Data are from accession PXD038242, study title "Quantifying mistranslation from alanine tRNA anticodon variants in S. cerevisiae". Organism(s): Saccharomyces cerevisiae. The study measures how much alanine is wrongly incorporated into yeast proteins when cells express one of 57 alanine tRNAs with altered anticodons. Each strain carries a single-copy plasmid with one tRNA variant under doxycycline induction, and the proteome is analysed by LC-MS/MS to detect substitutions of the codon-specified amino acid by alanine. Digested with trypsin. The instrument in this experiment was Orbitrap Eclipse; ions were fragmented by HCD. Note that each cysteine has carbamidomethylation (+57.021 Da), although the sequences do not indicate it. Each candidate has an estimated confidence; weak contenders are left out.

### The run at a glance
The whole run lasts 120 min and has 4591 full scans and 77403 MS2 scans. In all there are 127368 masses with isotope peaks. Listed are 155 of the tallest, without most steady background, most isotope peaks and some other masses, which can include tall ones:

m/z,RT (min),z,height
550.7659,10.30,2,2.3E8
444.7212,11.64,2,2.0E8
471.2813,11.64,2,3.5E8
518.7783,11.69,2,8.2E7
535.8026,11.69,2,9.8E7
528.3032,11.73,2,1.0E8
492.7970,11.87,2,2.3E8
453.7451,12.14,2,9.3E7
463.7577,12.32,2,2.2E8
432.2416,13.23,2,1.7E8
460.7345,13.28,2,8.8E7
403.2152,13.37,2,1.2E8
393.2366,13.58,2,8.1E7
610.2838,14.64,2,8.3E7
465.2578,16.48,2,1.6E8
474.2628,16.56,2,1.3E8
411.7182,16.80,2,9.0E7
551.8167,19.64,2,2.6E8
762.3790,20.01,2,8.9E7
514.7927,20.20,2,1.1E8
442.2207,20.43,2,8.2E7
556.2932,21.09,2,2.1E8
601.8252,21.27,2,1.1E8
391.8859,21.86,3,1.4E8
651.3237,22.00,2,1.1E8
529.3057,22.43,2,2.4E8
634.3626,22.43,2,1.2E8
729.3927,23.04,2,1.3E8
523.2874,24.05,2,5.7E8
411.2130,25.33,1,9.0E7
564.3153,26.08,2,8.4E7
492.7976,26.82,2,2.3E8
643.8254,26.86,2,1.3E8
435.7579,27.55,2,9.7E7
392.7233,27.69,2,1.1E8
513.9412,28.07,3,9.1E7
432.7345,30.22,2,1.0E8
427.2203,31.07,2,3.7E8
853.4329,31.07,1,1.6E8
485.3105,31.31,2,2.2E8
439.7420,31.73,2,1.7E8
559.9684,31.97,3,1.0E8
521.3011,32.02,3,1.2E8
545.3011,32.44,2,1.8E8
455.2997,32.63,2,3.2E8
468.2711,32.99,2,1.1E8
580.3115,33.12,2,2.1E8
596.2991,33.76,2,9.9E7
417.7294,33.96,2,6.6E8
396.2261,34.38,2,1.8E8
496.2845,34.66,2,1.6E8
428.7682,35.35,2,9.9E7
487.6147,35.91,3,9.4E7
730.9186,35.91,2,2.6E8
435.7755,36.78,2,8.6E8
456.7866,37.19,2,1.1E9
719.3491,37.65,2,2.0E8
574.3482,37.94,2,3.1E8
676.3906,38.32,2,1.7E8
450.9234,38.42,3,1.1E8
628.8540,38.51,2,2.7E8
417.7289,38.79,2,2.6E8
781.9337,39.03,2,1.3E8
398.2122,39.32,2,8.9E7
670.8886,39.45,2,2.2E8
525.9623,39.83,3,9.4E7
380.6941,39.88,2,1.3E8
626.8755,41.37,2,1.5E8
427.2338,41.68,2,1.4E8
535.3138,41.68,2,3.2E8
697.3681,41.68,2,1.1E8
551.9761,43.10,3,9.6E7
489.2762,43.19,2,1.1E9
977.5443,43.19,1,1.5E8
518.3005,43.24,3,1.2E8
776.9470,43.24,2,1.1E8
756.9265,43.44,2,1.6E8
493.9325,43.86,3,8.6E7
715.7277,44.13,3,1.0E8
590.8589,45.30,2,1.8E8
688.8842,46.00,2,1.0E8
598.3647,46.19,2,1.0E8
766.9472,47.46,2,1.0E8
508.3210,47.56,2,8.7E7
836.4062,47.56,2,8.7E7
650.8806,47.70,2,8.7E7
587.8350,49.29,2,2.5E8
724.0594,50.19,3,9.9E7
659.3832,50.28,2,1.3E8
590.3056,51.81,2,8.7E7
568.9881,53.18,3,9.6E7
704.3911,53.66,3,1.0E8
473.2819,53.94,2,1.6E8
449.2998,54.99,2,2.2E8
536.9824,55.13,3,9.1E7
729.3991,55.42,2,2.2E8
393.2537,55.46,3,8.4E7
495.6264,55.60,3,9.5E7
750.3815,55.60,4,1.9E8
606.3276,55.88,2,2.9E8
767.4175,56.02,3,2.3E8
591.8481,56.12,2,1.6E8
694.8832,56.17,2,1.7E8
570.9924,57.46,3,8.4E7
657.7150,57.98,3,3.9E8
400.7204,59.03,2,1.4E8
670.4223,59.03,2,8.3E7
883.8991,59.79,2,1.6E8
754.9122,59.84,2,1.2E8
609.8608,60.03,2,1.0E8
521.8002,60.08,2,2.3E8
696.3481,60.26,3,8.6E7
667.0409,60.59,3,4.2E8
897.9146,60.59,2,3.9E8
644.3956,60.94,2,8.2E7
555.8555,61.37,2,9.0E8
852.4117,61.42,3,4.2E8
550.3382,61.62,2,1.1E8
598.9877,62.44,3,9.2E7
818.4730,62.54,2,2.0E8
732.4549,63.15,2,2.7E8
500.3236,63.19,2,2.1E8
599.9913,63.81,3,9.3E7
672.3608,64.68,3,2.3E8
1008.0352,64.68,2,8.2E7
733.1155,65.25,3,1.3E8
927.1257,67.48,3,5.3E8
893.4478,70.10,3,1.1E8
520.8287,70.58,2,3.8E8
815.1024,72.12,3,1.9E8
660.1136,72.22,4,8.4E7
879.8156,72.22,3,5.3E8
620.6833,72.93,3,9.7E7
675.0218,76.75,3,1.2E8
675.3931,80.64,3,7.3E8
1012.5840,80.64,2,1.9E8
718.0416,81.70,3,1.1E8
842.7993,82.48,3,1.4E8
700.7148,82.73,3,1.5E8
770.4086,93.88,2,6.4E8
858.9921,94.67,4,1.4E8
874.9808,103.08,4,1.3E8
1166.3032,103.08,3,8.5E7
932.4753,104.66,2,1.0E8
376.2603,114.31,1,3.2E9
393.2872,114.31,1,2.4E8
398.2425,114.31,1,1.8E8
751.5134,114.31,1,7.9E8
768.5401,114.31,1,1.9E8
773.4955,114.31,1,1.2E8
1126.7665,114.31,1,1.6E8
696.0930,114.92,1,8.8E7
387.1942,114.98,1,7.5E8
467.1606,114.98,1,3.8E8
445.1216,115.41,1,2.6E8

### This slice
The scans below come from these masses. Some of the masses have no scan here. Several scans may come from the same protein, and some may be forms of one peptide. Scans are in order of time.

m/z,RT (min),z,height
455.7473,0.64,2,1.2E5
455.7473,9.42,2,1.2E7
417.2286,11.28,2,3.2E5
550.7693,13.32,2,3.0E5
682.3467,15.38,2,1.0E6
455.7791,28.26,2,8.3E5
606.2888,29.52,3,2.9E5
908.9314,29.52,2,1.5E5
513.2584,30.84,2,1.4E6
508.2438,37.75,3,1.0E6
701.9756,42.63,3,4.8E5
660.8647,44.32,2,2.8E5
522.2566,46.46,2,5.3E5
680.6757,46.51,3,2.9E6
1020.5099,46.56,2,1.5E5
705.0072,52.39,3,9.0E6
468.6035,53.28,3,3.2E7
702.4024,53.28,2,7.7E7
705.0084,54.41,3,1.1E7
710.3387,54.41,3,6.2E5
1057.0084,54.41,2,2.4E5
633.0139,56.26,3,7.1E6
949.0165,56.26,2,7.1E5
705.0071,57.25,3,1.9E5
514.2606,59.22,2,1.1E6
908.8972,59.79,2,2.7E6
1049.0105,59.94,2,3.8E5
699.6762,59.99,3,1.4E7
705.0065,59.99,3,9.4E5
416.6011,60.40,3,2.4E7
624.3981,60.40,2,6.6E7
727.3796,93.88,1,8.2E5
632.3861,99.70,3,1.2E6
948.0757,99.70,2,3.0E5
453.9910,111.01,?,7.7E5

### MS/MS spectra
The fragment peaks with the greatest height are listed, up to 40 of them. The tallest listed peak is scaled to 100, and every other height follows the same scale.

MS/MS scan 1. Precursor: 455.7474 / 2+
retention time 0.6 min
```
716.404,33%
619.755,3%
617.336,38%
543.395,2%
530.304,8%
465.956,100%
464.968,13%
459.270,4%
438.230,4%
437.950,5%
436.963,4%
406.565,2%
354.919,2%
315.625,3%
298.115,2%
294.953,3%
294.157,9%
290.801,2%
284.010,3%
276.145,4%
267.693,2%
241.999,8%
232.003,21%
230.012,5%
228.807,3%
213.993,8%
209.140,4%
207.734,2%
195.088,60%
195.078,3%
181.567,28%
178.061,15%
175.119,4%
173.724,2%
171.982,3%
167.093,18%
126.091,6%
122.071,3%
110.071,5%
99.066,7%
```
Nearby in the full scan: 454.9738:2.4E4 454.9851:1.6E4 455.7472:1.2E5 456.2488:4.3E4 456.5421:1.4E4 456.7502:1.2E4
Potential peptides:
  GHVSAGK(ac)GR (99%)
Protein: Large ribosomal subunit protein uL15 (RPL28, P02406)
Peak identities:
mz,ion
195.09,b(2)
617.34,y(6)
716.40,y(7)
167.09,a(2)
294.16,b(3)
530.30,y(5)
126.09,immonium K(ac)-NH3
110.07,immonium H
175.12,y(1)
459.27,y(4)
276.15,b(3)-H2O

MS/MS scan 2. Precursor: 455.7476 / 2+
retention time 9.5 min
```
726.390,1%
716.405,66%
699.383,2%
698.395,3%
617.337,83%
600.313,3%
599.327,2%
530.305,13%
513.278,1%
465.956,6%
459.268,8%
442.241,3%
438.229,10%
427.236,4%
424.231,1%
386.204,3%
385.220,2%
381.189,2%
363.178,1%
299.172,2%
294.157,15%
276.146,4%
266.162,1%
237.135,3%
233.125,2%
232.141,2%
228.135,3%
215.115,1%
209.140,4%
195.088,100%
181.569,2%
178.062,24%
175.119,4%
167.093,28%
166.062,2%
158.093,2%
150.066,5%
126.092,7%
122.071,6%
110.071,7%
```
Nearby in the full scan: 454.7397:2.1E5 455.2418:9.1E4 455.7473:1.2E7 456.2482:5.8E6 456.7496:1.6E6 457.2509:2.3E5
The same precursor as scan 1, but 9 min later. Shared peaks include scan 1's b(2), b(3), y(1), y(4), y(5), y(6) and y(7).
Potential peptides:
  GHVSAGK(ac)GR (99%)
Protein: Large ribosomal subunit protein uL15 (RPL28, P02406)
Peak identities:
mz,ion
195.09,b(2)
617.34,y(6)
716.41,y(7)
167.09,a(2)
294.16,b(3)
530.31,y(5)
459.27,y(4)
110.07,immonium H
126.09,immonium K(ac)-NH3
175.12,y(1)
276.15,b(3)-H2O
209.14,internal-HV-CO
427.24,y(8)(2+)
698.40,y(7)-H2O
600.31,y(6)-NH3
228.14,internal-GK(ac)
386.20,internal-SAGK(ac)
442.24,y(4)-NH3
237.14,internal-HV
599.33,y(6)-H2O
699.38,y(7)-NH3
381.19,b(4)
299.17,internal-AGK(ac)
385.22,y(3)-NH3
232.14,y(2)
158.09,y(1)-NH3
266.16,a(3)
363.18,b(4)-H2O
513.28,y(5)-NH3
215.12,y(2)-NH3

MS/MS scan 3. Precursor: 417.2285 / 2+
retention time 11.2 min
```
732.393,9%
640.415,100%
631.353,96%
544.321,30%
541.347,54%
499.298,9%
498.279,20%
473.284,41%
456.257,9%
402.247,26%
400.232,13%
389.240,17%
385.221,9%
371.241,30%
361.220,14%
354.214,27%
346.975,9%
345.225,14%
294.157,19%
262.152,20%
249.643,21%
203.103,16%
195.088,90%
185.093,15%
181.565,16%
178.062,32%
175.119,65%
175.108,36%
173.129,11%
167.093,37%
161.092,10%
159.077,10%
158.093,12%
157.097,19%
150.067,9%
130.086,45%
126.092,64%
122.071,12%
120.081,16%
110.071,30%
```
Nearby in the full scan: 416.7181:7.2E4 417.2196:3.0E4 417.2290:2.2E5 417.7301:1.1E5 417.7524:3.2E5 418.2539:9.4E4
Potential peptides:
  TTSAAGGIR (99%)
Protein: Tyrosine-protein phosphatase CDC14 (CDC14, Q00684)
Peak identities:
mz,ion
631.35,y(7)
175.12,y(1)
473.28,y(5)
175.11,a(2)
544.32,y(6)
402.25,y(4)
203.10,b(2)
185.09,b(2)-H2O
345.23,y(3)
158.09,y(1)-NH3
385.22,y(4)-NH3
456.26,y(5)-NH3

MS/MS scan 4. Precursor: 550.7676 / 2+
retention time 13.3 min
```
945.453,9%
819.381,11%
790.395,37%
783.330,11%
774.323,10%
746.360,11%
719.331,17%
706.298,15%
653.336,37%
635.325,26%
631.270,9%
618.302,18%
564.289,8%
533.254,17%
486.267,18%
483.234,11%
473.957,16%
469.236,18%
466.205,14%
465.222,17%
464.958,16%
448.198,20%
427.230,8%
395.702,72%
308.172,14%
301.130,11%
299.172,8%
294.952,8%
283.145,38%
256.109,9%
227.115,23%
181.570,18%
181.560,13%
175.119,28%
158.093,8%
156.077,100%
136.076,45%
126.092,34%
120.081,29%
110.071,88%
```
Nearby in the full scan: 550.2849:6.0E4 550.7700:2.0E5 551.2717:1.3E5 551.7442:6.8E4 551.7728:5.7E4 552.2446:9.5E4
Potential peptides:
  YFHK(ac)QQAH (99%)
Protein: Large ribosomal subunit protein uL15 (RPL28, P02406)
Peak identities:
mz,ion
156.08,y(1)
110.07,immonium H
395.70,y(6)(2+)
136.08,immonium Y
283.15,a(2)
653.34,y(5)
790.40,y(6)
126.09,immonium K(ac)-NH3
120.08,immonium F
227.12,y(2)
448.20,b(3)
618.30,b(4)
469.24,y(7)(2+)
465.22,y(4)-H2O
308.17,internal-HK(ac)
466.21,y(4)-NH3
483.23,y(4)
746.36,b(5)
945.45,b(7)
299.17,internal-K(ac)Q
427.23,internal-K(ac)QQ
564.29,internal-HK(ac)QQ

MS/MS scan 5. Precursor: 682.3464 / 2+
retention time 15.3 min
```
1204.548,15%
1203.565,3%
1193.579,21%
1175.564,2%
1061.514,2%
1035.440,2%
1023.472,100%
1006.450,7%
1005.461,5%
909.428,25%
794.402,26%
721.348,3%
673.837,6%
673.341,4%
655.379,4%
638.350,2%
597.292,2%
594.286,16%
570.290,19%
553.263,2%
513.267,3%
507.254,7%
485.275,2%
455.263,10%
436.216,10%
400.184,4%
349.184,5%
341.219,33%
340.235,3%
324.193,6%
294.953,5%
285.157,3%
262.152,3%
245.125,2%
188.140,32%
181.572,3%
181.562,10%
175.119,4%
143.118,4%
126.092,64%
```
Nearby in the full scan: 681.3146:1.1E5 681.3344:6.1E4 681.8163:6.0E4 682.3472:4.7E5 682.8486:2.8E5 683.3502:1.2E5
Potential peptides:
  K(ac)K(ac)NDISSASSSR (90%)
Protein: Tyrosine-protein phosphatase CDC14 (CDC14, Q00684)
Peak identities:
mz,ion
1023.47,y(10)
126.09,immonium K(ac)-NH3
341.22,b(2)
794.40,y(8)
909.43,y(9)
1193.58,y(11)
570.29,b(4)
594.29,y(6)
455.26,b(3)
436.22,y(4)
1006.45,y(10)-NH3
507.25,y(5)
324.19,b(2)-NH3
673.84,precursor-NH3(2+)
349.18,y(3)
1005.46,y(10)-H2O
673.34,precursor-H2O(2+)
143.12,a(1)
400.18,internal-K(ac)ND
175.12,y(1)
262.15,y(2)
285.16,internal-K(ac)N
513.27,internal-K(ac)NDI
1175.56,y(11)-H2O
245.13,y(2)-NH3
597.29,y(11)(2+)
553.26,b(4)-NH3

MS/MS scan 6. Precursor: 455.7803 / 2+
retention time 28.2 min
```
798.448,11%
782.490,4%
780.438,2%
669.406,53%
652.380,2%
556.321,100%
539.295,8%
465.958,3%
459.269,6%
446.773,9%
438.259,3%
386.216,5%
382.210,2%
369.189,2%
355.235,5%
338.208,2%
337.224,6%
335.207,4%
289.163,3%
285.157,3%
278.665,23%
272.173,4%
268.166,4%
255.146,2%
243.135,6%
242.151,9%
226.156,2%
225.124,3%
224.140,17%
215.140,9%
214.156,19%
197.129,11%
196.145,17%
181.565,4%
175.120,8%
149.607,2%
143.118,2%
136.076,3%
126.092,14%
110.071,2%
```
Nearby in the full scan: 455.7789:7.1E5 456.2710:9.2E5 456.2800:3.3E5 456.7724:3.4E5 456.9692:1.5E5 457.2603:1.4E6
Potential peptides:
  QLLPK(ac)NR (99%)
Protein: Tyrosine-protein phosphatase CDC14 (CDC14, Q00684)
Peak identities:
mz,ion
556.32,y(4)
669.41,y(5)
278.67,y(4)(2+)
214.16,a(2)
224.14,b(2)-H2O
126.09,immonium K(ac)-NH3
446.77,precursor-H2O(2+)
242.15,b(2)
175.12,y(1)
539.30,y(4)-NH3
459.27,y(3)
337.22,b(3)-H2O
355.24,b(3)
335.21,y(5)(2+)
782.49,y(6)
268.17,internal-PK(ac)
289.16,y(2)
285.16,internal-K(ac)N
225.12,b(2)-NH3
652.38,y(5)-NH3
143.12,immonium K(ac)
338.21,b(3)-NH3
382.21,internal-PK(ac)N

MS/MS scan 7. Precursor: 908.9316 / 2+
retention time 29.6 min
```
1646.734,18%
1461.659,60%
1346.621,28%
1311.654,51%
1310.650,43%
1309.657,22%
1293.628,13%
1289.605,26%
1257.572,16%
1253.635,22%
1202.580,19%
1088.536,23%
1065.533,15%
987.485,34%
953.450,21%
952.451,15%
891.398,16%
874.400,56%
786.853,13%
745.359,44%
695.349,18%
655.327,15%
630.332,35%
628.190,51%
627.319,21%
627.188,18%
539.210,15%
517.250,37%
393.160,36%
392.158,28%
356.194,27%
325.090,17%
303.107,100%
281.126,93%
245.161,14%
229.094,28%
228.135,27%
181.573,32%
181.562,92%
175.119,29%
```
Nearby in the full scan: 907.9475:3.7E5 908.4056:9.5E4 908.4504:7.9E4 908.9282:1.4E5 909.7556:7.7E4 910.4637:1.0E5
Potential peptides:
  K(ac)GQN(deam)GSNTIEDINNNR (90%)
Protein: Tyrosine-protein phosphatase CDC14 (CDC14, Q00684)
Peak identities:
mz,ion
1461.66,y(13)
874.40,y(7)
745.36,y(6)
517.25,y(4)
630.33,y(5)
987.49,y(8)
175.12,y(1)
1346.62,y(12)
356.19,b(3)
228.14,b(2)
1289.61,y(11)
1088.54,y(9)
1202.58,y(10)
1646.73,y(15)
786.85,y(14)-NH3(2+)

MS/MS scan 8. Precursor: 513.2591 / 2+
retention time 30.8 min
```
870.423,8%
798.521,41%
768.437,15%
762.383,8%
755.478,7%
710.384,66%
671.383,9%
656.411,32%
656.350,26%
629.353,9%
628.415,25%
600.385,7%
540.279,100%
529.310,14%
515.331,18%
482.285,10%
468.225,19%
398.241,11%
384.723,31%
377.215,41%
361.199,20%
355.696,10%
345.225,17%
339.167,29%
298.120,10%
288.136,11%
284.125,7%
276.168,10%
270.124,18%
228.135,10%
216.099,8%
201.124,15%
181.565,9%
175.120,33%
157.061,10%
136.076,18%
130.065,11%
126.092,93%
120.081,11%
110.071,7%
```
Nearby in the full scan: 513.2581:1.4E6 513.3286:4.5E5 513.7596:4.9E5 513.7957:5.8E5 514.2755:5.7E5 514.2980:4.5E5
Potential peptides:
  EWK(ac)YTTR (99%)
Protein: Tyrosine-protein phosphatase CDC14 (CDC14, Q00684)
Peak identities:
mz,ion
540.28,y(4)
126.09,immonium K(ac)-NH3
710.38,y(5)
377.22,y(3)
175.12,y(1)
468.23,b(3)-H2O
136.08,immonium Y
288.14,a(2)
276.17,y(2)
298.12,b(2)-H2O
355.70,y(5)(2+)

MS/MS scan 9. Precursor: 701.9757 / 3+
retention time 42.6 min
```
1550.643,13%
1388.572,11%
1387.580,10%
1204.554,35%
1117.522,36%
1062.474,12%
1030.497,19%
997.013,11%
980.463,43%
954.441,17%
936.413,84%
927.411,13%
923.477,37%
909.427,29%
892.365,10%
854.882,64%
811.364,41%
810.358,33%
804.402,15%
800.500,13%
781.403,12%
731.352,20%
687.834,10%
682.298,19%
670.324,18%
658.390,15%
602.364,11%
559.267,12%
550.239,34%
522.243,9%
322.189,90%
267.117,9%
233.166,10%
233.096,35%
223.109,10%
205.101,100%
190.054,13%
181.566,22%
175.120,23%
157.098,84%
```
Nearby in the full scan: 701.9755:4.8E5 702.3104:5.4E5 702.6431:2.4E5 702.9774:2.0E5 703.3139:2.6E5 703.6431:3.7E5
Potential peptides:
  TMYSCSK(ac)SHAVQNMDFR (99%)
Protein: Cell membrane protein YLR413W (YLR413W, Q06689)
Peak identities:
mz,ion
205.10,a(2)
322.19,y(2)
936.41,y(15)(2+)
854.88,y(14)(2+)
980.46,y(8)
811.36,y(13)(2+)
1117.52,y(9)
1204.55,y(10)
233.10,b(2)
810.36,y(6)
909.43,y(7)
175.12,y(1)
731.35,y(12)(2+)
682.30,y(5)
927.41,y(15)-H2O(2+)
559.27,y(9)(2+)
687.83,y(11)(2+)

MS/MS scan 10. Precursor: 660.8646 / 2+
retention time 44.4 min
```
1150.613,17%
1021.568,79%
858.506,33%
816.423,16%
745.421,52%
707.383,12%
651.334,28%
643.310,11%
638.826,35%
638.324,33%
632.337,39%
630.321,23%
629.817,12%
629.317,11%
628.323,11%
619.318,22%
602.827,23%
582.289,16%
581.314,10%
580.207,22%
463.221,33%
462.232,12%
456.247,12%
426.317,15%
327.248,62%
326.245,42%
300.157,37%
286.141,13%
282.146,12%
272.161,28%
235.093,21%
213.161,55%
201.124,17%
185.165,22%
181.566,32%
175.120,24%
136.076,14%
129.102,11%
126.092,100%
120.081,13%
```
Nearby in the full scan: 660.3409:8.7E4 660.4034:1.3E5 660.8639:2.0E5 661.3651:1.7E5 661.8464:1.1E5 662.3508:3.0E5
Potential peptides: no reliable match

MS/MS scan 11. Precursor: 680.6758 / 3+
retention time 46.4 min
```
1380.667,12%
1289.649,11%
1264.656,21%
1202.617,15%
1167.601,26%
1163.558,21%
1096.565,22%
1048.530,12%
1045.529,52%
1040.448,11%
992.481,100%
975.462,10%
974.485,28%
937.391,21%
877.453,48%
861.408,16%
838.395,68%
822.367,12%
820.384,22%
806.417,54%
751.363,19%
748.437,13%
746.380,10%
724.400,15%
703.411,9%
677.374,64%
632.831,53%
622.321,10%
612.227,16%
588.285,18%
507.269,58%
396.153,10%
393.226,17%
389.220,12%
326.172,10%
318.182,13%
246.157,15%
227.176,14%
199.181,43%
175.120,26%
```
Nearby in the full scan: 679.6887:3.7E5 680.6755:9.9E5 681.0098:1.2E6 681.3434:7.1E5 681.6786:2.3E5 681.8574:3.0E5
Potential peptides:
  IIEEHESPIDAEK(ac)NFAR (99%)
Protein: Cell membrane protein YLR413W (YLR413W, Q06689)
Peak identities:
mz,ion
992.48,y(8)
838.40,b(7)
677.37,y(5)
507.27,y(4)
806.42,y(6)
877.45,y(7)
199.18,a(2)
175.12,y(1)
820.38,b(7)-H2O
1163.56,b(10)
751.36,b(6)
393.23,y(3)
246.16,y(2)
1202.62,y(10)
227.18,b(2)
1048.53,b(9)
1289.65,y(11)
975.46,y(8)-NH3
622.32,b(5)
326.17,internal-PID
396.15,internal-EEH

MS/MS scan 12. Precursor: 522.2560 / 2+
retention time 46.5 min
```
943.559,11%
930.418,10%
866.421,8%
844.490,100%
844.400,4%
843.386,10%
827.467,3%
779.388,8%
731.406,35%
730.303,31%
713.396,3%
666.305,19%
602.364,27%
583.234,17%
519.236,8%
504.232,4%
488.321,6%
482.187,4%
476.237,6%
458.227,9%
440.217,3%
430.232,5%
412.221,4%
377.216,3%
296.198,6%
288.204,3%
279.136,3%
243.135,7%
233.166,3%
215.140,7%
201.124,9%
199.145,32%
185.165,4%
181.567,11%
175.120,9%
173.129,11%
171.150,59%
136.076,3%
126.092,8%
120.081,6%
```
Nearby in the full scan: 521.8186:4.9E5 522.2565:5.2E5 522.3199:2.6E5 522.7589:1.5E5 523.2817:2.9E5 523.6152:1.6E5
Potential peptides:
  LSIFTM(ox)CR (99%)
Protein: Cell membrane protein YLR413W (YLR413W, Q06689)
Peak identities:
mz,ion
730.30,y(5)
666.31,y(5)-CH4SO
583.23,y(4)
173.13,a(2)
930.42,y(7)
843.39,y(6)
175.12,y(1)
201.12,b(2)
779.39,y(6)-CH4SO
519.24,y(4)-CH4SO
866.42,y(7)-CH4SO
296.20,b(3)-H2O
120.08,immonium F
482.19,y(3)
Probable co-eluting peptide: VVLENSIIR, 2+, precursor 521.82. Ions: b(2) 199.15, y(2) 288.20, y(4) 488.32, y(5) 602.36, y(6) 731.41, y(7) 844.49, y(8) 943.56

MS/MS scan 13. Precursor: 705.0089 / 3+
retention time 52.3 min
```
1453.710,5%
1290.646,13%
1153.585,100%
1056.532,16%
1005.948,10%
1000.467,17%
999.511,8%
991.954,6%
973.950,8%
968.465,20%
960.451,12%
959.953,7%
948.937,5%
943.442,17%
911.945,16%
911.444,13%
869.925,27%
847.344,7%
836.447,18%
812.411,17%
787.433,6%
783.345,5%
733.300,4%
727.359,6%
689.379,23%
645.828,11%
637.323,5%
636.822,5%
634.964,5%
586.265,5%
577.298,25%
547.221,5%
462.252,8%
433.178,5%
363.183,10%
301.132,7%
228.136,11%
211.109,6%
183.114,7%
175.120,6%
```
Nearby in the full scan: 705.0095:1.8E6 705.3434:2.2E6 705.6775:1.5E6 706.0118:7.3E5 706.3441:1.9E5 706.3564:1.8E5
Potential peptides:
  INM(ox)DK(ac)YHPGYFGK(ac)VGMR (90%)
Protein: Large ribosomal subunit protein uL15 (RPL28, P02406)
Peak identities:
mz,ion
1153.59,y(10)
869.93,y(14)(2+)
577.30,y(10)(2+)
689.38,y(6)
968.47,y(16)-CH4SO(2+)
836.45,y(7)
943.44,y(15)(2+)
1000.47,y(16)(2+)
812.41,y(13)(2+)
911.95,y(15)-CH4SO(2+) M+1
1056.53,y(9)
911.44,y(15)-CH4SO(2+)
1290.65,y(11)
228.14,b(2)
645.83,y(11)(2+)
363.18,y(3)
999.51,y(8)
462.25,y(4)
301.13,internal-YH
727.36,y(12)(2+)
991.95,y(16)-NH3(2+)
211.11,b(2)-NH3
175.12,y(1)
586.27,internal-DK(ac)YH
1453.71,y(12)
433.18,internal-M(ox)DK(ac)
547.22,internal-NM(ox)DK(ac)

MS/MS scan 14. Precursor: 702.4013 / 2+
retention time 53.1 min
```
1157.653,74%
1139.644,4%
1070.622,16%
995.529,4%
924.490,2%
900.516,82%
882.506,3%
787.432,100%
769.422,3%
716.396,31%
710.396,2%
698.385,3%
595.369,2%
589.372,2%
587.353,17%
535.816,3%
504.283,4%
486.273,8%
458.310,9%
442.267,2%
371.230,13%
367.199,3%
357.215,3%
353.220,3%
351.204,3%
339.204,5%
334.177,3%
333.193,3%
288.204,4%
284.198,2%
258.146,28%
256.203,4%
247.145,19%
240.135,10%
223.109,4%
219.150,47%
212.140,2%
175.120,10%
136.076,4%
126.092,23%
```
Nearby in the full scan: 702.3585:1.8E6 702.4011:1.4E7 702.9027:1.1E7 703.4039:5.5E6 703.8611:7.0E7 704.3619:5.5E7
Potential peptides:
  FVSK(ac)LAEEK(ac)IR (90%)
Protein: Large ribosomal subunit protein uL15 (RPL28, P02406)
Peak identities:
mz,ion
787.43,y(6)
900.52,y(7)
1157.65,y(9)
219.15,a(2)
716.40,y(5)
258.15,internal-SK(ac)
126.09,immonium K(ac)-NH3
247.15,b(2)
587.35,y(4)
1070.62,y(8)
371.23,internal-SK(ac)L
175.12,y(1)
240.14,internal-SK(ac)-H2O
458.31,y(3)
486.27,b(4)-H2O
339.20,internal-VSK(ac)-H2O
288.20,y(2)
504.28,b(4)
1139.64,y(9)-H2O
256.20,internal-K(ac)L-CO
769.42,y(6)-H2O
334.18,b(3)
535.82,y(8)(2+)
357.22,internal-VSK(ac)
353.22,internal-SK(ac)L-H2O
698.39,y(5)-H2O
882.51,y(7)-H2O
284.20,internal-K(ac)L
442.27,internal-SK(ac)LA

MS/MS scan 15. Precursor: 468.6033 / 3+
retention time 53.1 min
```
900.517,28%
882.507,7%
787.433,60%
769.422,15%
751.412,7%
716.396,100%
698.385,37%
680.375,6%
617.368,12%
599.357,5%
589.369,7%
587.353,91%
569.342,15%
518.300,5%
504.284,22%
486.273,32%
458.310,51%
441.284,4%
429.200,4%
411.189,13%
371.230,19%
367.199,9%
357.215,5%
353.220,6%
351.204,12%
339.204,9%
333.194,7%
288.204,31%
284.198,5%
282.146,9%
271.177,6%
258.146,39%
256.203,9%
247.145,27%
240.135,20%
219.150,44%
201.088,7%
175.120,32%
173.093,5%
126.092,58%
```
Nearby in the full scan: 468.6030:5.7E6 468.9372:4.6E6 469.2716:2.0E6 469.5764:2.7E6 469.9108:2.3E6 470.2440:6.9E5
The same neutral mass as scan 14, at another charge and at about the same time. Recurring here: that scan's b(4), y(1), y(2), y(3), y(4), y(5), y(6) and y(7).
Potential peptides:
  FVSK(ac)LAEEK(ac)IR (90%)
Protein: Large ribosomal subunit protein uL15 (RPL28, P02406)
Peak identities:
mz,ion
716.40,y(5)
587.35,y(4)
787.43,y(6)
126.09,immonium K(ac)-NH3
458.31,y(3)
219.15,a(2)
258.15,internal-SK(ac)
698.39,y(5)-H2O
175.12,y(1)
486.27,b(4)-H2O
288.20,y(2)
900.52,y(7)
247.15,b(2)
504.28,b(4)
240.14,internal-SK(ac)-H2O
371.23,internal-SK(ac)L
569.34,y(4)-H2O
769.42,y(6)-H2O
411.19,internal-EEK(ac)-H2O
617.37,b(5)
339.20,internal-VSK(ac)-H2O
256.20,internal-K(ac)L-CO
201.09,internal-AE
589.37,a(5)
882.51,y(7)-H2O
271.18,y(2)-NH3
353.22,internal-SK(ac)L-H2O
357.22,internal-VSK(ac)
599.36,b(5)-H2O
284.20,internal-K(ac)L
173.09,internal-AE-CO
429.20,internal-EEK(ac)
441.28,y(3)-NH3

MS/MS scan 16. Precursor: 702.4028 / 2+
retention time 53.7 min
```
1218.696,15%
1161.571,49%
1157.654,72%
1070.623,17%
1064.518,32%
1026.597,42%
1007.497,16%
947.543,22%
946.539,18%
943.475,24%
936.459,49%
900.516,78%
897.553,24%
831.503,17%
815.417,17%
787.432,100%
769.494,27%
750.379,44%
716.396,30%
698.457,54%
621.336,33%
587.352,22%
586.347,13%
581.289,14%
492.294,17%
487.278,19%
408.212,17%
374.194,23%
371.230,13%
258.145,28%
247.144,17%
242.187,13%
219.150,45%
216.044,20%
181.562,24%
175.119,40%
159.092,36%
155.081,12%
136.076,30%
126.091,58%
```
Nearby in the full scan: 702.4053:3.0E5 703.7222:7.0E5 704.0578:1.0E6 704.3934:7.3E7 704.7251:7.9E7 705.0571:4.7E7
The same neutral mass as scan 15, at another charge. Recurring here: that scan's b(2), y(1), y(4), y(5), y(6) and y(7).
Potential peptides:
  FVSK(ac)LAEEK(ac)IR (90%)
Protein: Large ribosomal subunit protein uL15 (RPL28, P02406)
Peak identities:
mz,ion
787.43,y(6)
900.52,y(7)
1157.65,y(9)
126.09,immonium K(ac)-NH3
219.15,a(2)
175.12,y(1)
716.40,y(5)
587.35,y(4)
247.14,b(2)
1070.62,y(8)
371.23,internal-SK(ac)L

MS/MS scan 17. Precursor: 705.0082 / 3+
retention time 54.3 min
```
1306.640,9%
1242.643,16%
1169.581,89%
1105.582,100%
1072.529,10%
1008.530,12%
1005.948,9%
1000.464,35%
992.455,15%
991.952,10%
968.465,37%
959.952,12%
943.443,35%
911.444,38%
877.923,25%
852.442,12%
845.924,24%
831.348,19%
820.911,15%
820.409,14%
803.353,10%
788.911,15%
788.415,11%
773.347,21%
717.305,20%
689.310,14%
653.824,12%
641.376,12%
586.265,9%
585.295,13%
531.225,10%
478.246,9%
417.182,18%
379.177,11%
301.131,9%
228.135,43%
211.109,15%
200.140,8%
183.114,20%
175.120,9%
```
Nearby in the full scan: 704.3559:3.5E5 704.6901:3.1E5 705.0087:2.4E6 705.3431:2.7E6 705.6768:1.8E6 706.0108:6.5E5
Same precursor as scan 13, but 2 min later. A modification may sit on another residue here, which would move the fragments between the two sites. Recurring here: that scan's b(2), y(1), y(15)(2+) and y(16)(2+).
Potential peptides:
  INMDK(ac)YHPGYFGK(ac)VGM(ox)R (85%)
Protein: Large ribosomal subunit protein uL15 (RPL28, P02406)
Peak identities:
mz,ion
1105.58,y(10)-CH4SO
1169.58,y(10)
228.14,b(2)
911.44,y(15)-CH4SO(2+)
968.47,y(16)-CH4SO(2+)
1000.46,y(16)(2+)
943.44,y(15)(2+)
877.92,y(14)(2+)
845.92,y(14)-CH4SO(2+)
417.18,internal-MDK(ac)
1242.64,y(11)-CH4SO
788.91,y(13)-CH4SO(2+) M+1
820.91,y(13)(2+) M+1
211.11,b(2)-NH3
992.46,y(16)-NH3(2+) M+1
820.41,y(13)(2+)
585.30,y(10)(2+)
852.44,y(7)
641.38,y(6)-CH4SO
653.82,y(11)(2+)
1008.53,y(9)-CH4SO
788.42,y(13)-CH4SO(2+)
379.18,y(3)
531.23,internal-NMDK(ac)
991.95,y(16)-NH3(2+)
1072.53,y(9)
586.27,internal-DK(ac)YH
301.13,internal-YH
175.12,y(1)
1306.64,y(11)
478.25,y(4)
200.14,a(2)

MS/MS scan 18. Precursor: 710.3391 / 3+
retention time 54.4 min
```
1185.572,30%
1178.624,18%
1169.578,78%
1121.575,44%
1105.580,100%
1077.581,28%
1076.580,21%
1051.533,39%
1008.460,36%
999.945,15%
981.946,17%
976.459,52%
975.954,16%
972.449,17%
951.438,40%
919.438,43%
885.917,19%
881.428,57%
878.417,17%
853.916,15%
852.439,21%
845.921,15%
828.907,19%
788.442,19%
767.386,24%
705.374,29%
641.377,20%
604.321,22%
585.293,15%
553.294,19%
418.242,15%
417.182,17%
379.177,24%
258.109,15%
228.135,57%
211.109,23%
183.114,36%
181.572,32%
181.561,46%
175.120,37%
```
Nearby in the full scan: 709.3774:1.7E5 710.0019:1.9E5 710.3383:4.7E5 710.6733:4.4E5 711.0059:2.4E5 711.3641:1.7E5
Potential peptides:
  INMDKYHPGYFGK(succ)VGM(ox)R (20%)
  INMDK(succ)YHPGYFGKVGM(ox)R (15%)
The peaks do not settle the modification site.
Protein: Large ribosomal subunit protein uL15 (RPL28, P02406), if the peptide is right
Peak identities for the first candidate:
mz,ion
228.14,b(2)
976.46,y(16)-CH4SO(2+)
919.44,y(15)-CH4SO(2+)
951.44,y(15)(2+)
175.12,y(1)
1008.46,y(16)(2+)
379.18,y(3)
211.11,b(2)-NH3
885.92,y(14)(2+)
853.92,y(14)-CH4SO(2+)
999.95,y(16)-NH3(2+)

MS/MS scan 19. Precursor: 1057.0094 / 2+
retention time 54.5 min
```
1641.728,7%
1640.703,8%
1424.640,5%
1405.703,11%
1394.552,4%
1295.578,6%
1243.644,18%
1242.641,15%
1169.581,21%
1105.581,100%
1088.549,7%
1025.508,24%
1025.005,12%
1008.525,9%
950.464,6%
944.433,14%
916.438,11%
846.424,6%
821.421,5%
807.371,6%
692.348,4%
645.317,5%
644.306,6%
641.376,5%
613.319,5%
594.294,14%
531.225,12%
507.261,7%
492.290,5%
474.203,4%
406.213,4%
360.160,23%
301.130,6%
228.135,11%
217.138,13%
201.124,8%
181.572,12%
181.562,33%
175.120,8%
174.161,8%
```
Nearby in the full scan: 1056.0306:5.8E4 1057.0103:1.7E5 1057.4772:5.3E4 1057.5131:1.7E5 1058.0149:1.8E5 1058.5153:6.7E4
Potential peptides:
  INMDK(ac)YHPGYFGK(ac)VGM(ox)R (30%)
  INMDK(ac)YHP(ox)GYFGK(ac)VGMR (5%)
The peaks do not settle the modification site.
Protein: Large ribosomal subunit protein uL15 (RPL28, P02406), if the peptide is right
Peak identities for the first candidate:
mz,ion
1105.58,y(10)-CH4SO
1025.51,precursor-CH4SO(2+) M+1
1169.58,y(10)
1243.64,y(11)-CH4SO M+1
1242.64,y(11)-CH4SO
944.43,b(7)
1025.01,precursor-CH4SO(2+)
1405.70,y(12)-CH4SO
228.14,b(2)
916.44,a(7)
1008.53,y(9)-CH4SO
175.12,y(1)
644.31,b(5)
807.37,b(6)
641.38,y(6)-CH4SO
474.20,b(4)

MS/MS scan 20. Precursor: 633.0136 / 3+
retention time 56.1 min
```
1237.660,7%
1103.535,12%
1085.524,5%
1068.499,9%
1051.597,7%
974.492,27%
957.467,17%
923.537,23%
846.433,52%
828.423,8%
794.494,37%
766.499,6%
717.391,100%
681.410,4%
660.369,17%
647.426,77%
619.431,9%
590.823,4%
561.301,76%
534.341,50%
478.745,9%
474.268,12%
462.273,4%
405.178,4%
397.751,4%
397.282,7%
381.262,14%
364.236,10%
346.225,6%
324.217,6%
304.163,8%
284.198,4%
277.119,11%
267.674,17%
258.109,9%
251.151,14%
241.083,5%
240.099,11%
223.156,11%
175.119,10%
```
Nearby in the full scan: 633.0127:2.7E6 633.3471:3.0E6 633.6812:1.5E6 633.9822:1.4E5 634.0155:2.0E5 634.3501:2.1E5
Potential peptides:
  HIIK(ac)LFEQEGVSK(ac)ER (90%)
Protein: Transaldolase (TAL1, P15019)
Peak identities:
mz,ion
717.39,y(6)
647.43,b(5)
561.30,y(4)
846.43,y(7)
534.34,b(4)
794.49,b(6)
974.49,y(8)
923.54,b(7)
660.37,y(5)
267.67,b(4)(2+)
957.47,y(8)-NH3
251.15,b(2)
474.27,y(3)
1103.54,y(9)
277.12,internal-FE
223.16,a(2)
240.10,internal-EQ-H2O
364.24,b(3)
175.12,y(1)
478.75,y(8)-H2O(2+)
258.11,internal-EQ
619.43,a(5)
304.16,y(2)
828.42,y(7)-H2O
1237.66,b(10)
1051.60,b(8)
397.28,internal-IIK(ac)
324.22,b(5)(2+)
346.23,b(3)-H2O
766.50,a(6)
1085.52,y(9)-H2O
397.75,b(6)(2+)
590.82,b(9)(2+)
284.20,internal-IK(ac)
462.27,b(7)(2+)
405.18,internal-FEQ

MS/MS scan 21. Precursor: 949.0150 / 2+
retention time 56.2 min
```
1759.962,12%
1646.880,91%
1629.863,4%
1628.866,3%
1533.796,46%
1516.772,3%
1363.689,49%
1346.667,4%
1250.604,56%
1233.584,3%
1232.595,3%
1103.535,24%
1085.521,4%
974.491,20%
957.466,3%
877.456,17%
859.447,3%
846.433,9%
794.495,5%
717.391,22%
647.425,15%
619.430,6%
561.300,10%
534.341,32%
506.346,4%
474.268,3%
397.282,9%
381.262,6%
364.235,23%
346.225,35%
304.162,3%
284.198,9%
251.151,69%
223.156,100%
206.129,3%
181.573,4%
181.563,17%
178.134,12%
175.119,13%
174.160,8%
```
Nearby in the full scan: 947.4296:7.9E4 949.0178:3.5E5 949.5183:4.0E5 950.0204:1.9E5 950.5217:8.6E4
Same neutral mass as scan 20, in a different charge state and at about the same time. The peaks in common include scan 20's y(1), y(2), y(3), y(4), y(6), y(7), y(8) and y(9).
Potential peptides:
  HIIK(ac)LFEQEGVSK(ac)ER (90%)
Protein: Transaldolase (TAL1, P15019)
Peak identities:
mz,ion
223.16,a(2)
1646.88,y(13)
251.15,b(2)
1250.60,y(10)
1363.69,y(11)
1533.80,y(12)
346.23,b(3)-H2O
534.34,b(4)
1103.54,y(9)
364.24,b(3)
717.39,y(6)
974.49,y(8)
647.43,b(5)
175.12,y(1)
1759.96,y(14)
561.30,y(4)
397.28,internal-IIK(ac)
284.20,internal-IK(ac)
846.43,y(7)
619.43,a(5)
794.50,b(6)
1085.52,y(9)-H2O
1346.67,y(11)-NH3
1629.86,y(13)-NH3
506.35,a(4)
474.27,y(3)
304.16,y(2)
1232.60,y(10)-H2O
1233.58,y(10)-NH3
1516.77,y(12)-NH3
1628.87,y(13)-H2O
957.47,y(8)-NH3

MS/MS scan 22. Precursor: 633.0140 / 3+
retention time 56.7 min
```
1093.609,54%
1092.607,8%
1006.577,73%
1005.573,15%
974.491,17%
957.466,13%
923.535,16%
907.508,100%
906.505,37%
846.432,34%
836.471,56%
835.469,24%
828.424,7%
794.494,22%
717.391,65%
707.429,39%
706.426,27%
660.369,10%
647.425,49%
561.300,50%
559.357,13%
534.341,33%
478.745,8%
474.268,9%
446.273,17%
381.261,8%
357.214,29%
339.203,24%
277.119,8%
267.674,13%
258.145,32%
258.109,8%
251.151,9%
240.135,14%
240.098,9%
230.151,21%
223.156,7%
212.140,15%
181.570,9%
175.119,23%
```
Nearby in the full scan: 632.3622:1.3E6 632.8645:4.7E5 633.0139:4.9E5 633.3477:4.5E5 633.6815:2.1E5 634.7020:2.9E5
The same precursor as scan 20. The peaks in common include that scan's b(7), y(1), y(3), y(4), y(5), y(6), y(7) and y(8).
Potential peptides:
  HIIK(ac)LFEQEGVSK(ac)ER (90%)
Protein: Transaldolase (TAL1, P15019)
Peak identities:
mz,ion
717.39,y(6)
561.30,y(4)
647.43,b(5)
906.51,b(7)-NH3
846.43,y(7)
534.34,b(4)
258.15,internal-SK(ac)
357.21,internal-VSK(ac)
339.20,internal-VSK(ac)-H2O
175.12,y(1)
794.49,b(6)
230.15,internal-SK(ac)-CO
974.49,y(8)
923.54,b(7)
240.14,internal-SK(ac)-H2O
267.67,b(4)(2+)
957.47,y(8)-NH3
660.37,y(5)
240.10,internal-EQ-H2O
251.15,b(2)
474.27,y(3)
258.11,internal-EQ
277.12,internal-FE
478.75,y(8)-H2O(2+)
223.16,a(2)
828.42,y(7)-H2O

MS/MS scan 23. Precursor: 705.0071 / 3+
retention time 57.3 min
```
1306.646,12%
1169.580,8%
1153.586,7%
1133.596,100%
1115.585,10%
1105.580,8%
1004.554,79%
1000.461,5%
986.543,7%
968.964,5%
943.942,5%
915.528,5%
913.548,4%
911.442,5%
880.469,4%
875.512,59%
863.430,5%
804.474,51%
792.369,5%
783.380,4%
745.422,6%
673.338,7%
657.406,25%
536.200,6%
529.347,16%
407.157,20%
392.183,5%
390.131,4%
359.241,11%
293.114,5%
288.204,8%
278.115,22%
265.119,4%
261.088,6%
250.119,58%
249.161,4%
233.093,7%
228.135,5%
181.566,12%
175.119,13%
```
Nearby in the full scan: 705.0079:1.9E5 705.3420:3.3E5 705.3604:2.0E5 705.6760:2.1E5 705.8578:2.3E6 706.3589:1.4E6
Potential peptides:
  INMDK(ac)YHPGYFGK(ac)VGM(ox)R (20%)
  INM(ox)DK(ac)YHPGYFGK(ac)VGMR (5%)
The peaks do not settle the modification site.
Protein: Large ribosomal subunit protein uL15 (RPL28, P02406), if the peptide is right
Peak identities for the first candidate:
mz,ion
175.12,y(1)
1306.65,y(11)
1105.58,y(10)-CH4SO
1169.58,y(10)
228.14,b(2)
1000.46,y(16)(2+)

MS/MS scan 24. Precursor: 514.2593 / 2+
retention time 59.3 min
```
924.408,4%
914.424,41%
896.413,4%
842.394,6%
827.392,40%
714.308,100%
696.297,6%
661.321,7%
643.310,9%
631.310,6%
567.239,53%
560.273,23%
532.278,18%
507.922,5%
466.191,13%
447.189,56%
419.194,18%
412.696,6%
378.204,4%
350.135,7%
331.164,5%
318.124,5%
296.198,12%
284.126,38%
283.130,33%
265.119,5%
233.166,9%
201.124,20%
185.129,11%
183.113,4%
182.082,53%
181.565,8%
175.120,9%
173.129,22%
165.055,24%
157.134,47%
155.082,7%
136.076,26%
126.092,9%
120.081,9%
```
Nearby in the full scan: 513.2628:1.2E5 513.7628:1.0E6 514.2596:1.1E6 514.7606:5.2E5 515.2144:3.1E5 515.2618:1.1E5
Relative to scan 12, this peptide measures about 15.99 Da lighter. Shared peaks include that scan's b(2) and y(1). Shifted by that mass: that scan's y(3) to 466.19, y(4) to 567.24, y(5) to 714.31, y(6) to 827.39, y(7) to 914.42.
Potential peptides:
  LSIFTMCR (99%)
Protein: Cell membrane protein YLR413W (YLR413W, Q06689)
Peak identities:
mz,ion
714.31,y(5)
567.24,y(4)
914.42,y(7)
827.39,y(6)
284.13,y(4)(2+)
173.13,a(2)
201.12,b(2)
466.19,y(3)
296.20,b(3)-H2O
120.08,immonium F
175.12,y(1)
696.30,y(5)-H2O
318.12,y(2)-NH3
183.11,b(2)-H2O
896.41,y(7)-H2O

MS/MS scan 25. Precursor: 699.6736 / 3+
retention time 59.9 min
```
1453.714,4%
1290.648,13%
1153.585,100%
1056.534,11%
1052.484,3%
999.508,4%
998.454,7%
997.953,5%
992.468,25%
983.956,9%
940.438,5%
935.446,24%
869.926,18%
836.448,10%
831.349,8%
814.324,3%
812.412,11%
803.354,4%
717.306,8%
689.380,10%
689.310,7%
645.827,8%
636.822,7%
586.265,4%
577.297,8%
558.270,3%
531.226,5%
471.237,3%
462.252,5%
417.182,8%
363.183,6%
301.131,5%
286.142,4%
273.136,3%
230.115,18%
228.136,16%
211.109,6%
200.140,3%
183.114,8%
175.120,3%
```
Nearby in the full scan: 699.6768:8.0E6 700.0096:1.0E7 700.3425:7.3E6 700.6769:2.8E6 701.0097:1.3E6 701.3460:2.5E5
Against scan 17, the neutral mass is about 16.00 Da lighter. Shared peaks include scan 17's b(2) and y(1). Shifted by that mass: that scan's y(3) to 363.18, y(4) to 462.25, y(7) to 836.45, y(9) to 1056.53, y(10) to 1153.59.
Potential peptides:
  INMDK(ac)YHPGYFGK(ac)VGMR (90%)
Protein: Large ribosomal subunit protein uL15 (RPL28, P02406)
Peak identities:
mz,ion
1153.59,y(10)
992.47,y(16)(2+)
935.45,y(15)(2+)
869.93,y(14)(2+)
228.14,b(2)
1290.65,y(11)
812.41,y(13)(2+)
1056.53,y(9)
689.38,y(6)
836.45,y(7)
983.96,y(16)-NH3(2+)
645.83,y(11)(2+)
417.18,internal-MDK(ac)
577.30,y(10)(2+)
211.11,b(2)-NH3
363.18,y(3)
531.23,internal-NMDK(ac)
301.13,internal-YH
462.25,y(4)
586.27,internal-DK(ac)YH
999.51,y(8)
1453.71,y(12)
286.14,internal-DK(ac)
471.24,internal-K(ac)YH
175.12,y(1)
200.14,a(2)
273.14,internal-YH-CO

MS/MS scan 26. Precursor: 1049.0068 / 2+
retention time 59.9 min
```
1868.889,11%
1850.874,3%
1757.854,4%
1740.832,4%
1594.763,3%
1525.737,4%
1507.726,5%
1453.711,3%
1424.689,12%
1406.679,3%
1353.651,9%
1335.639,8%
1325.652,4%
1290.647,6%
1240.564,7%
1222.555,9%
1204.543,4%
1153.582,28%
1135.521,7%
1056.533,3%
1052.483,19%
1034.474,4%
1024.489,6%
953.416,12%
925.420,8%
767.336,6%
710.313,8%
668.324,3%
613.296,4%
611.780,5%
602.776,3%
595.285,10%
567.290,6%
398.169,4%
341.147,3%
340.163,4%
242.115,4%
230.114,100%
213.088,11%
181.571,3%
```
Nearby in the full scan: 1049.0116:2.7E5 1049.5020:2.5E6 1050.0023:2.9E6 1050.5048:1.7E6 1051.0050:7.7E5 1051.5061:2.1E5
Potential peptides:
  INMDK(ac)YHPGYFGK(ac)VGMR (30%)
Protein: Large ribosomal subunit protein uL15 (RPL28, P02406), if the peptide is right
Peak identities:
mz,ion
1153.58,y(10)
1290.65,y(11)
1453.71,y(12)
1056.53,y(9)

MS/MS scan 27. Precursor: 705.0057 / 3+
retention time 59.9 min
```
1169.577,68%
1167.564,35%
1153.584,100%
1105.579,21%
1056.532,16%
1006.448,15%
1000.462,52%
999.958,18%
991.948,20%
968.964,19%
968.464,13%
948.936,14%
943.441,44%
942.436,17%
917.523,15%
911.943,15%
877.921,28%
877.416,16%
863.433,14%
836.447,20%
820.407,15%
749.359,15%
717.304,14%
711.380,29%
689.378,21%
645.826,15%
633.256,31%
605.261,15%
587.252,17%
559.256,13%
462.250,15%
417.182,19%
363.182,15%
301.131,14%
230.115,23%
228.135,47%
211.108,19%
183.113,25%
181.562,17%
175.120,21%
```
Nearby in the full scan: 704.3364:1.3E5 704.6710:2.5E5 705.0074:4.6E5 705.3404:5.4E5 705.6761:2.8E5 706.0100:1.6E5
The same precursor as scan 17, but 6 min later. A modification may sit on another residue here, which would move the fragments between the two sites. The peaks in common include that scan's b(2), y(1), y(10), y(13)(2+), y(14)(2+), y(15)(2+) and y(16)(2+).
Potential peptides:
  INMDK(ac)YHP(ox)GYFGK(ac)VGMR (55%)
  INMDK(ac)YH(ox)PGYFGK(ac)VGMR (20%)
  INM(ox)DK(ac)YHPGYFGK(ac)VGMR (15%)
The peaks do not settle the modification site.
Protein: Large ribosomal subunit protein uL15 (RPL28, P02406)
Peak identities for the first candidate:
mz,ion
1169.58,y(10)
1000.46,y(16)(2+)
228.14,b(2)
943.44,y(15)(2+)
877.92,y(14)(2+)
689.38,y(6)
175.12,y(1)
991.95,y(16)-NH3(2+)
836.45,y(7)
211.11,b(2)-NH3
417.18,internal-MDK(ac)
1056.53,y(9)
820.41,y(13)(2+)
363.18,y(3)
462.25,y(4)
301.13,internal-YH

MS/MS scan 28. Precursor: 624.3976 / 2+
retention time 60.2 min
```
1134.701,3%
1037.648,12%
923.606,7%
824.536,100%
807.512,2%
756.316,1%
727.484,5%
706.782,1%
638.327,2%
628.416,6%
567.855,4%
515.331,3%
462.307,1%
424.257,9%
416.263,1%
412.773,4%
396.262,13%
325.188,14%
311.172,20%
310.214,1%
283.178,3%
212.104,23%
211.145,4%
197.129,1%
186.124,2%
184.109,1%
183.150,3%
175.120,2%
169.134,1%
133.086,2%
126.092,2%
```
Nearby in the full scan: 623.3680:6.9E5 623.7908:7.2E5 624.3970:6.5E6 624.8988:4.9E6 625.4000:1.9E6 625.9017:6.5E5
Potential peptides:
  IPNVPVIVK(ac)AR (99%)
Protein: Large ribosomal subunit protein uL15 (RPL28, P02406)
Peak identities:
mz,ion
824.54,y(7)
212.10,internal-PN
311.17,internal-PNV
325.19,b(3)
396.26,a(4)
1037.65,y(9)
424.26,b(4)
923.61,y(8)
628.42,y(5)
727.48,y(6)
412.77,y(7)(2+)
567.86,y(10)(2+)
211.15,b(2)
515.33,y(4)
1134.70,y(10)
183.15,a(2)
175.12,y(1)
126.09,immonium K(ac)-NH3
807.51,y(7)-NH3
416.26,y(3)
197.13,internal-VP
169.13,internal-VP-CO
310.21,internal-PVI
462.31,y(8)(2+)
184.11,internal-PN-CO

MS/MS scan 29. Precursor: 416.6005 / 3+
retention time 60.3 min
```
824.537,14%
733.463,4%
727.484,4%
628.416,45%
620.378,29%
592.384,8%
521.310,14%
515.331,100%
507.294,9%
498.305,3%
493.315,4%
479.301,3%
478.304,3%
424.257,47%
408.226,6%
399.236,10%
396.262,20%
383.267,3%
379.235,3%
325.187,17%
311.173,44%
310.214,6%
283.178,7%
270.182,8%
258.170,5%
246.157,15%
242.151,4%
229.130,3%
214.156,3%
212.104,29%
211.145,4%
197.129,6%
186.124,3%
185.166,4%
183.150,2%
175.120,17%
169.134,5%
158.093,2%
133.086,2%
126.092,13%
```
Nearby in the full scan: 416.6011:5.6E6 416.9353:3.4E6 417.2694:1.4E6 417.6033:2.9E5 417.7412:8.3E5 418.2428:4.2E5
The same neutral mass as scan 28, in a different charge state and at about the same time. Shared peaks include that scan's b(2), b(3), b(4), y(1), y(4), y(5), y(6) and y(7).
Potential peptides:
  IPNVPVIVK(ac)AR (99%)
Protein: Large ribosomal subunit protein uL15 (RPL28, P02406)
Peak identities:
mz,ion
515.33,y(4)
424.26,b(4)
628.42,y(5)
311.17,internal-PNV
212.10,internal-PN
620.38,b(6)
396.26,a(4)
325.19,b(3)
175.12,y(1)
246.16,y(2)
824.54,y(7)
521.31,b(5)
126.09,immonium K(ac)-NH3
399.24,y(3)-NH3
507.29,internal-PNVPV
270.18,internal-VK(ac)
592.38,a(6)
310.21,internal-PVI
408.23,internal-PNVP
197.13,internal-VP
258.17,y(4)(2+)
169.13,internal-VP-CO
493.32,a(5)
211.15,b(2)
727.48,y(6)
242.15,internal-K(ac)A
733.46,b(7)
214.16,internal-K(ac)A-CO
383.27,internal-IVK(ac)
229.13,y(2)-NH3
498.31,y(4)-NH3
183.15,a(2)
158.09,y(1)-NH3

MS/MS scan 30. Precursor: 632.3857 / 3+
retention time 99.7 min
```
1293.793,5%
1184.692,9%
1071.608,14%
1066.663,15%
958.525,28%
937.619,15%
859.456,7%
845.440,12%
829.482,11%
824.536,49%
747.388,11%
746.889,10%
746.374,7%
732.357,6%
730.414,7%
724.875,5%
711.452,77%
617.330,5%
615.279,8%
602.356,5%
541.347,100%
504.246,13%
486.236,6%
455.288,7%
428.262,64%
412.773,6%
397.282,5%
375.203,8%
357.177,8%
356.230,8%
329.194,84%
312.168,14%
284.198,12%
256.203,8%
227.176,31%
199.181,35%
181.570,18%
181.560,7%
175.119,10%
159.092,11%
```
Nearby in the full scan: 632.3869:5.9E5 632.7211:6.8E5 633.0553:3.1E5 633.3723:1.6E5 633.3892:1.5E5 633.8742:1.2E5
Potential peptides:
  LLVEFGK(ac)EILK(ac)IVPGR (90%)
Protein: Transaldolase (TAL1, P15019)
Peak identities:
mz,ion
541.35,y(5)
329.19,y(3)
711.45,y(6)
428.26,y(4)
824.54,y(7)
199.18,a(2)
227.18,b(2)
958.53,b(8)
937.62,y(8)
1066.66,y(9)
1071.61,b(9)
312.17,y(3)-NH3
504.25,internal-EFGK(ac)
284.20,internal-LK(ac)
829.48,b(7)
175.12,y(1)
1184.69,b(10)
375.20,internal-FGK(ac)
256.20,internal-LK(ac)-CO
356.23,y(6)(2+)
357.18,internal-GK(ac)E
455.29,b(4)
412.77,y(7)(2+)
397.28,internal-ILK(ac)
1293.79,y(11)
602.36,b(5)

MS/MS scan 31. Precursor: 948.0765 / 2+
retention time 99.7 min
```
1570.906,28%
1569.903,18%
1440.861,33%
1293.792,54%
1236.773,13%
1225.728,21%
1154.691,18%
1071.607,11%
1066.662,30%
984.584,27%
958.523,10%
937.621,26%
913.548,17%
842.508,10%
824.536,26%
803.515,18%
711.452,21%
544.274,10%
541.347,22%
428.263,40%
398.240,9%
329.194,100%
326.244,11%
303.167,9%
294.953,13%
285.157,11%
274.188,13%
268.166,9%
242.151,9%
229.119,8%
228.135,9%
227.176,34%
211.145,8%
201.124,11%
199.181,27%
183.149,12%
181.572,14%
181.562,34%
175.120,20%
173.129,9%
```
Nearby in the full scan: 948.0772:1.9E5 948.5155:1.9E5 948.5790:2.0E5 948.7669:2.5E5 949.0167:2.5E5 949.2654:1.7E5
The same neutral mass as scan 30, at another charge and at about the same time. The peaks in common include that scan's y(3), y(4), y(5), y(6), y(7), y(8), y(9) and y(11).
Potential peptides:
  LLVEFGK(ac)EILK(ac)IVPGR (90%)
Protein: Transaldolase (TAL1, P15019)
Peak identities:
mz,ion
329.19,y(3)
1293.79,y(11)
428.26,y(4)
227.18,b(2)
1440.86,y(12)
1066.66,y(9)
1570.91,y(13) M+1
199.18,a(2)
824.54,y(7)
937.62,y(8)
541.35,y(5)
711.45,y(6)
175.12,y(1)
1569.90,y(13)
1236.77,y(10)
326.24,b(3)
1071.61,b(9)
201.12,internal-VE-CO
958.52,b(8)
228.14,internal-GK(ac)
229.12,internal-VE

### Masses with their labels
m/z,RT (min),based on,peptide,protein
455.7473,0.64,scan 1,GHVSAGK(ac)GR,RPL28
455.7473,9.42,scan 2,GHVSAGK(ac)GR,RPL28
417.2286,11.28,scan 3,TTSAAGGIR,CDC14
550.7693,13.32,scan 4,YFHK(ac)QQAH,RPL28
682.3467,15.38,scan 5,K(ac)K(ac)NDISSASSSR,CDC14
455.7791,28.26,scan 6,QLLPK(ac)NR,CDC14
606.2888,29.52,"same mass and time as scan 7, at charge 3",K(ac)GQN(deam)GSNTIEDINNNR,CDC14
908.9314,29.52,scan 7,K(ac)GQN(deam)GSNTIEDINNNR,CDC14
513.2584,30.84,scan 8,EWK(ac)YTTR,CDC14
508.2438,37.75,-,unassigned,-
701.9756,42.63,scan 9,TMYSCSK(ac)SHAVQNMDFR,YLR413W
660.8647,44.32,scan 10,unassigned,-
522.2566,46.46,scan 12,LSIFTM(ox)CR,YLR413W
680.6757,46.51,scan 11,IIEEHESPIDAEK(ac)NFAR,YLR413W
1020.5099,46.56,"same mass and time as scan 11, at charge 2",IIEEHESPIDAEK(ac)NFAR,YLR413W
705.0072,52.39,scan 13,INM(ox)DK(ac)YHPGYFGK(ac)VGMR,RPL28
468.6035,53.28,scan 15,FVSK(ac)LAEEK(ac)IR,RPL28
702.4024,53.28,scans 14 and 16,FVSK(ac)LAEEK(ac)IR,RPL28
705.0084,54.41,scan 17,INMDK(ac)YHPGYFGK(ac)VGM(ox)R,RPL28
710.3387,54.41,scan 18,INMDKYHPGYFGK(succ)VGM(ox)R (only a guess),"RPL28, if the peptide is right"
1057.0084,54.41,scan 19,INMDK(ac)YHPGYFGK(ac)VGM(ox)R (only a guess),"RPL28, if the peptide is right"
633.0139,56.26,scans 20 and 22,HIIK(ac)LFEQEGVSK(ac)ER,TAL1
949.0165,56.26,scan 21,HIIK(ac)LFEQEGVSK(ac)ER,TAL1
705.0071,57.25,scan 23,INMDK(ac)YHPGYFGK(ac)VGM(ox)R (only a guess),"RPL28, if the peptide is right"
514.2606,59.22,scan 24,LSIFTMCR,YLR413W
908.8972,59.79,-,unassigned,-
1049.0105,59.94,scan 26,INMDK(ac)YHPGYFGK(ac)VGMR (only a guess),"RPL28, if the peptide is right"
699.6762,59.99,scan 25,INMDK(ac)YHPGYFGK(ac)VGMR,RPL28
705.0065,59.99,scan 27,INMDK(ac)YHP(ox)GYFGK(ac)VGMR (site uncertain),RPL28
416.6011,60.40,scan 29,IPNVPVIVK(ac)AR,RPL28
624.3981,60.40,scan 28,IPNVPVIVK(ac)AR,RPL28
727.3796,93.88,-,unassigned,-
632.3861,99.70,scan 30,LLVEFGK(ac)EILK(ac)IVPGR,TAL1
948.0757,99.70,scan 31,LLVEFGK(ac)EILK(ac)IVPGR,TAL1
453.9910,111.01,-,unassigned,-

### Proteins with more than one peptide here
- Scans 1, 2, 4, 13, 14, 15, 16, 17, 25, 27, 28 and 29: 5 peptides of Large ribosomal subunit protein uL15 (RPL28, P02406). These scans cover residues 13-21, 43-67 and 118-139 of its 149 residues. Scans 18, 19, 23 and 26 may belong here too.
- Scans 3, 5, 6, 7 and 8: 5 peptides of Tyrosine-protein phosphatase CDC14 (CDC14, Q00684). These scans cover residues 338-344, 435-450, 488-499, 521-527 and 535-543 of its 551 residues.
- Scans 9, 11, 12 and 24: 3 peptides of Cell membrane protein YLR413W (YLR413W, Q06689). These scans cover residues 457-464, 470-486 and 659-675 of its 675 residues.
- Scans 20, 21, 22, 30 and 31: 2 peptides of Transaldolase (TAL1, P15019). These scans cover residues 89-104 and 126-140 of its 335 residues.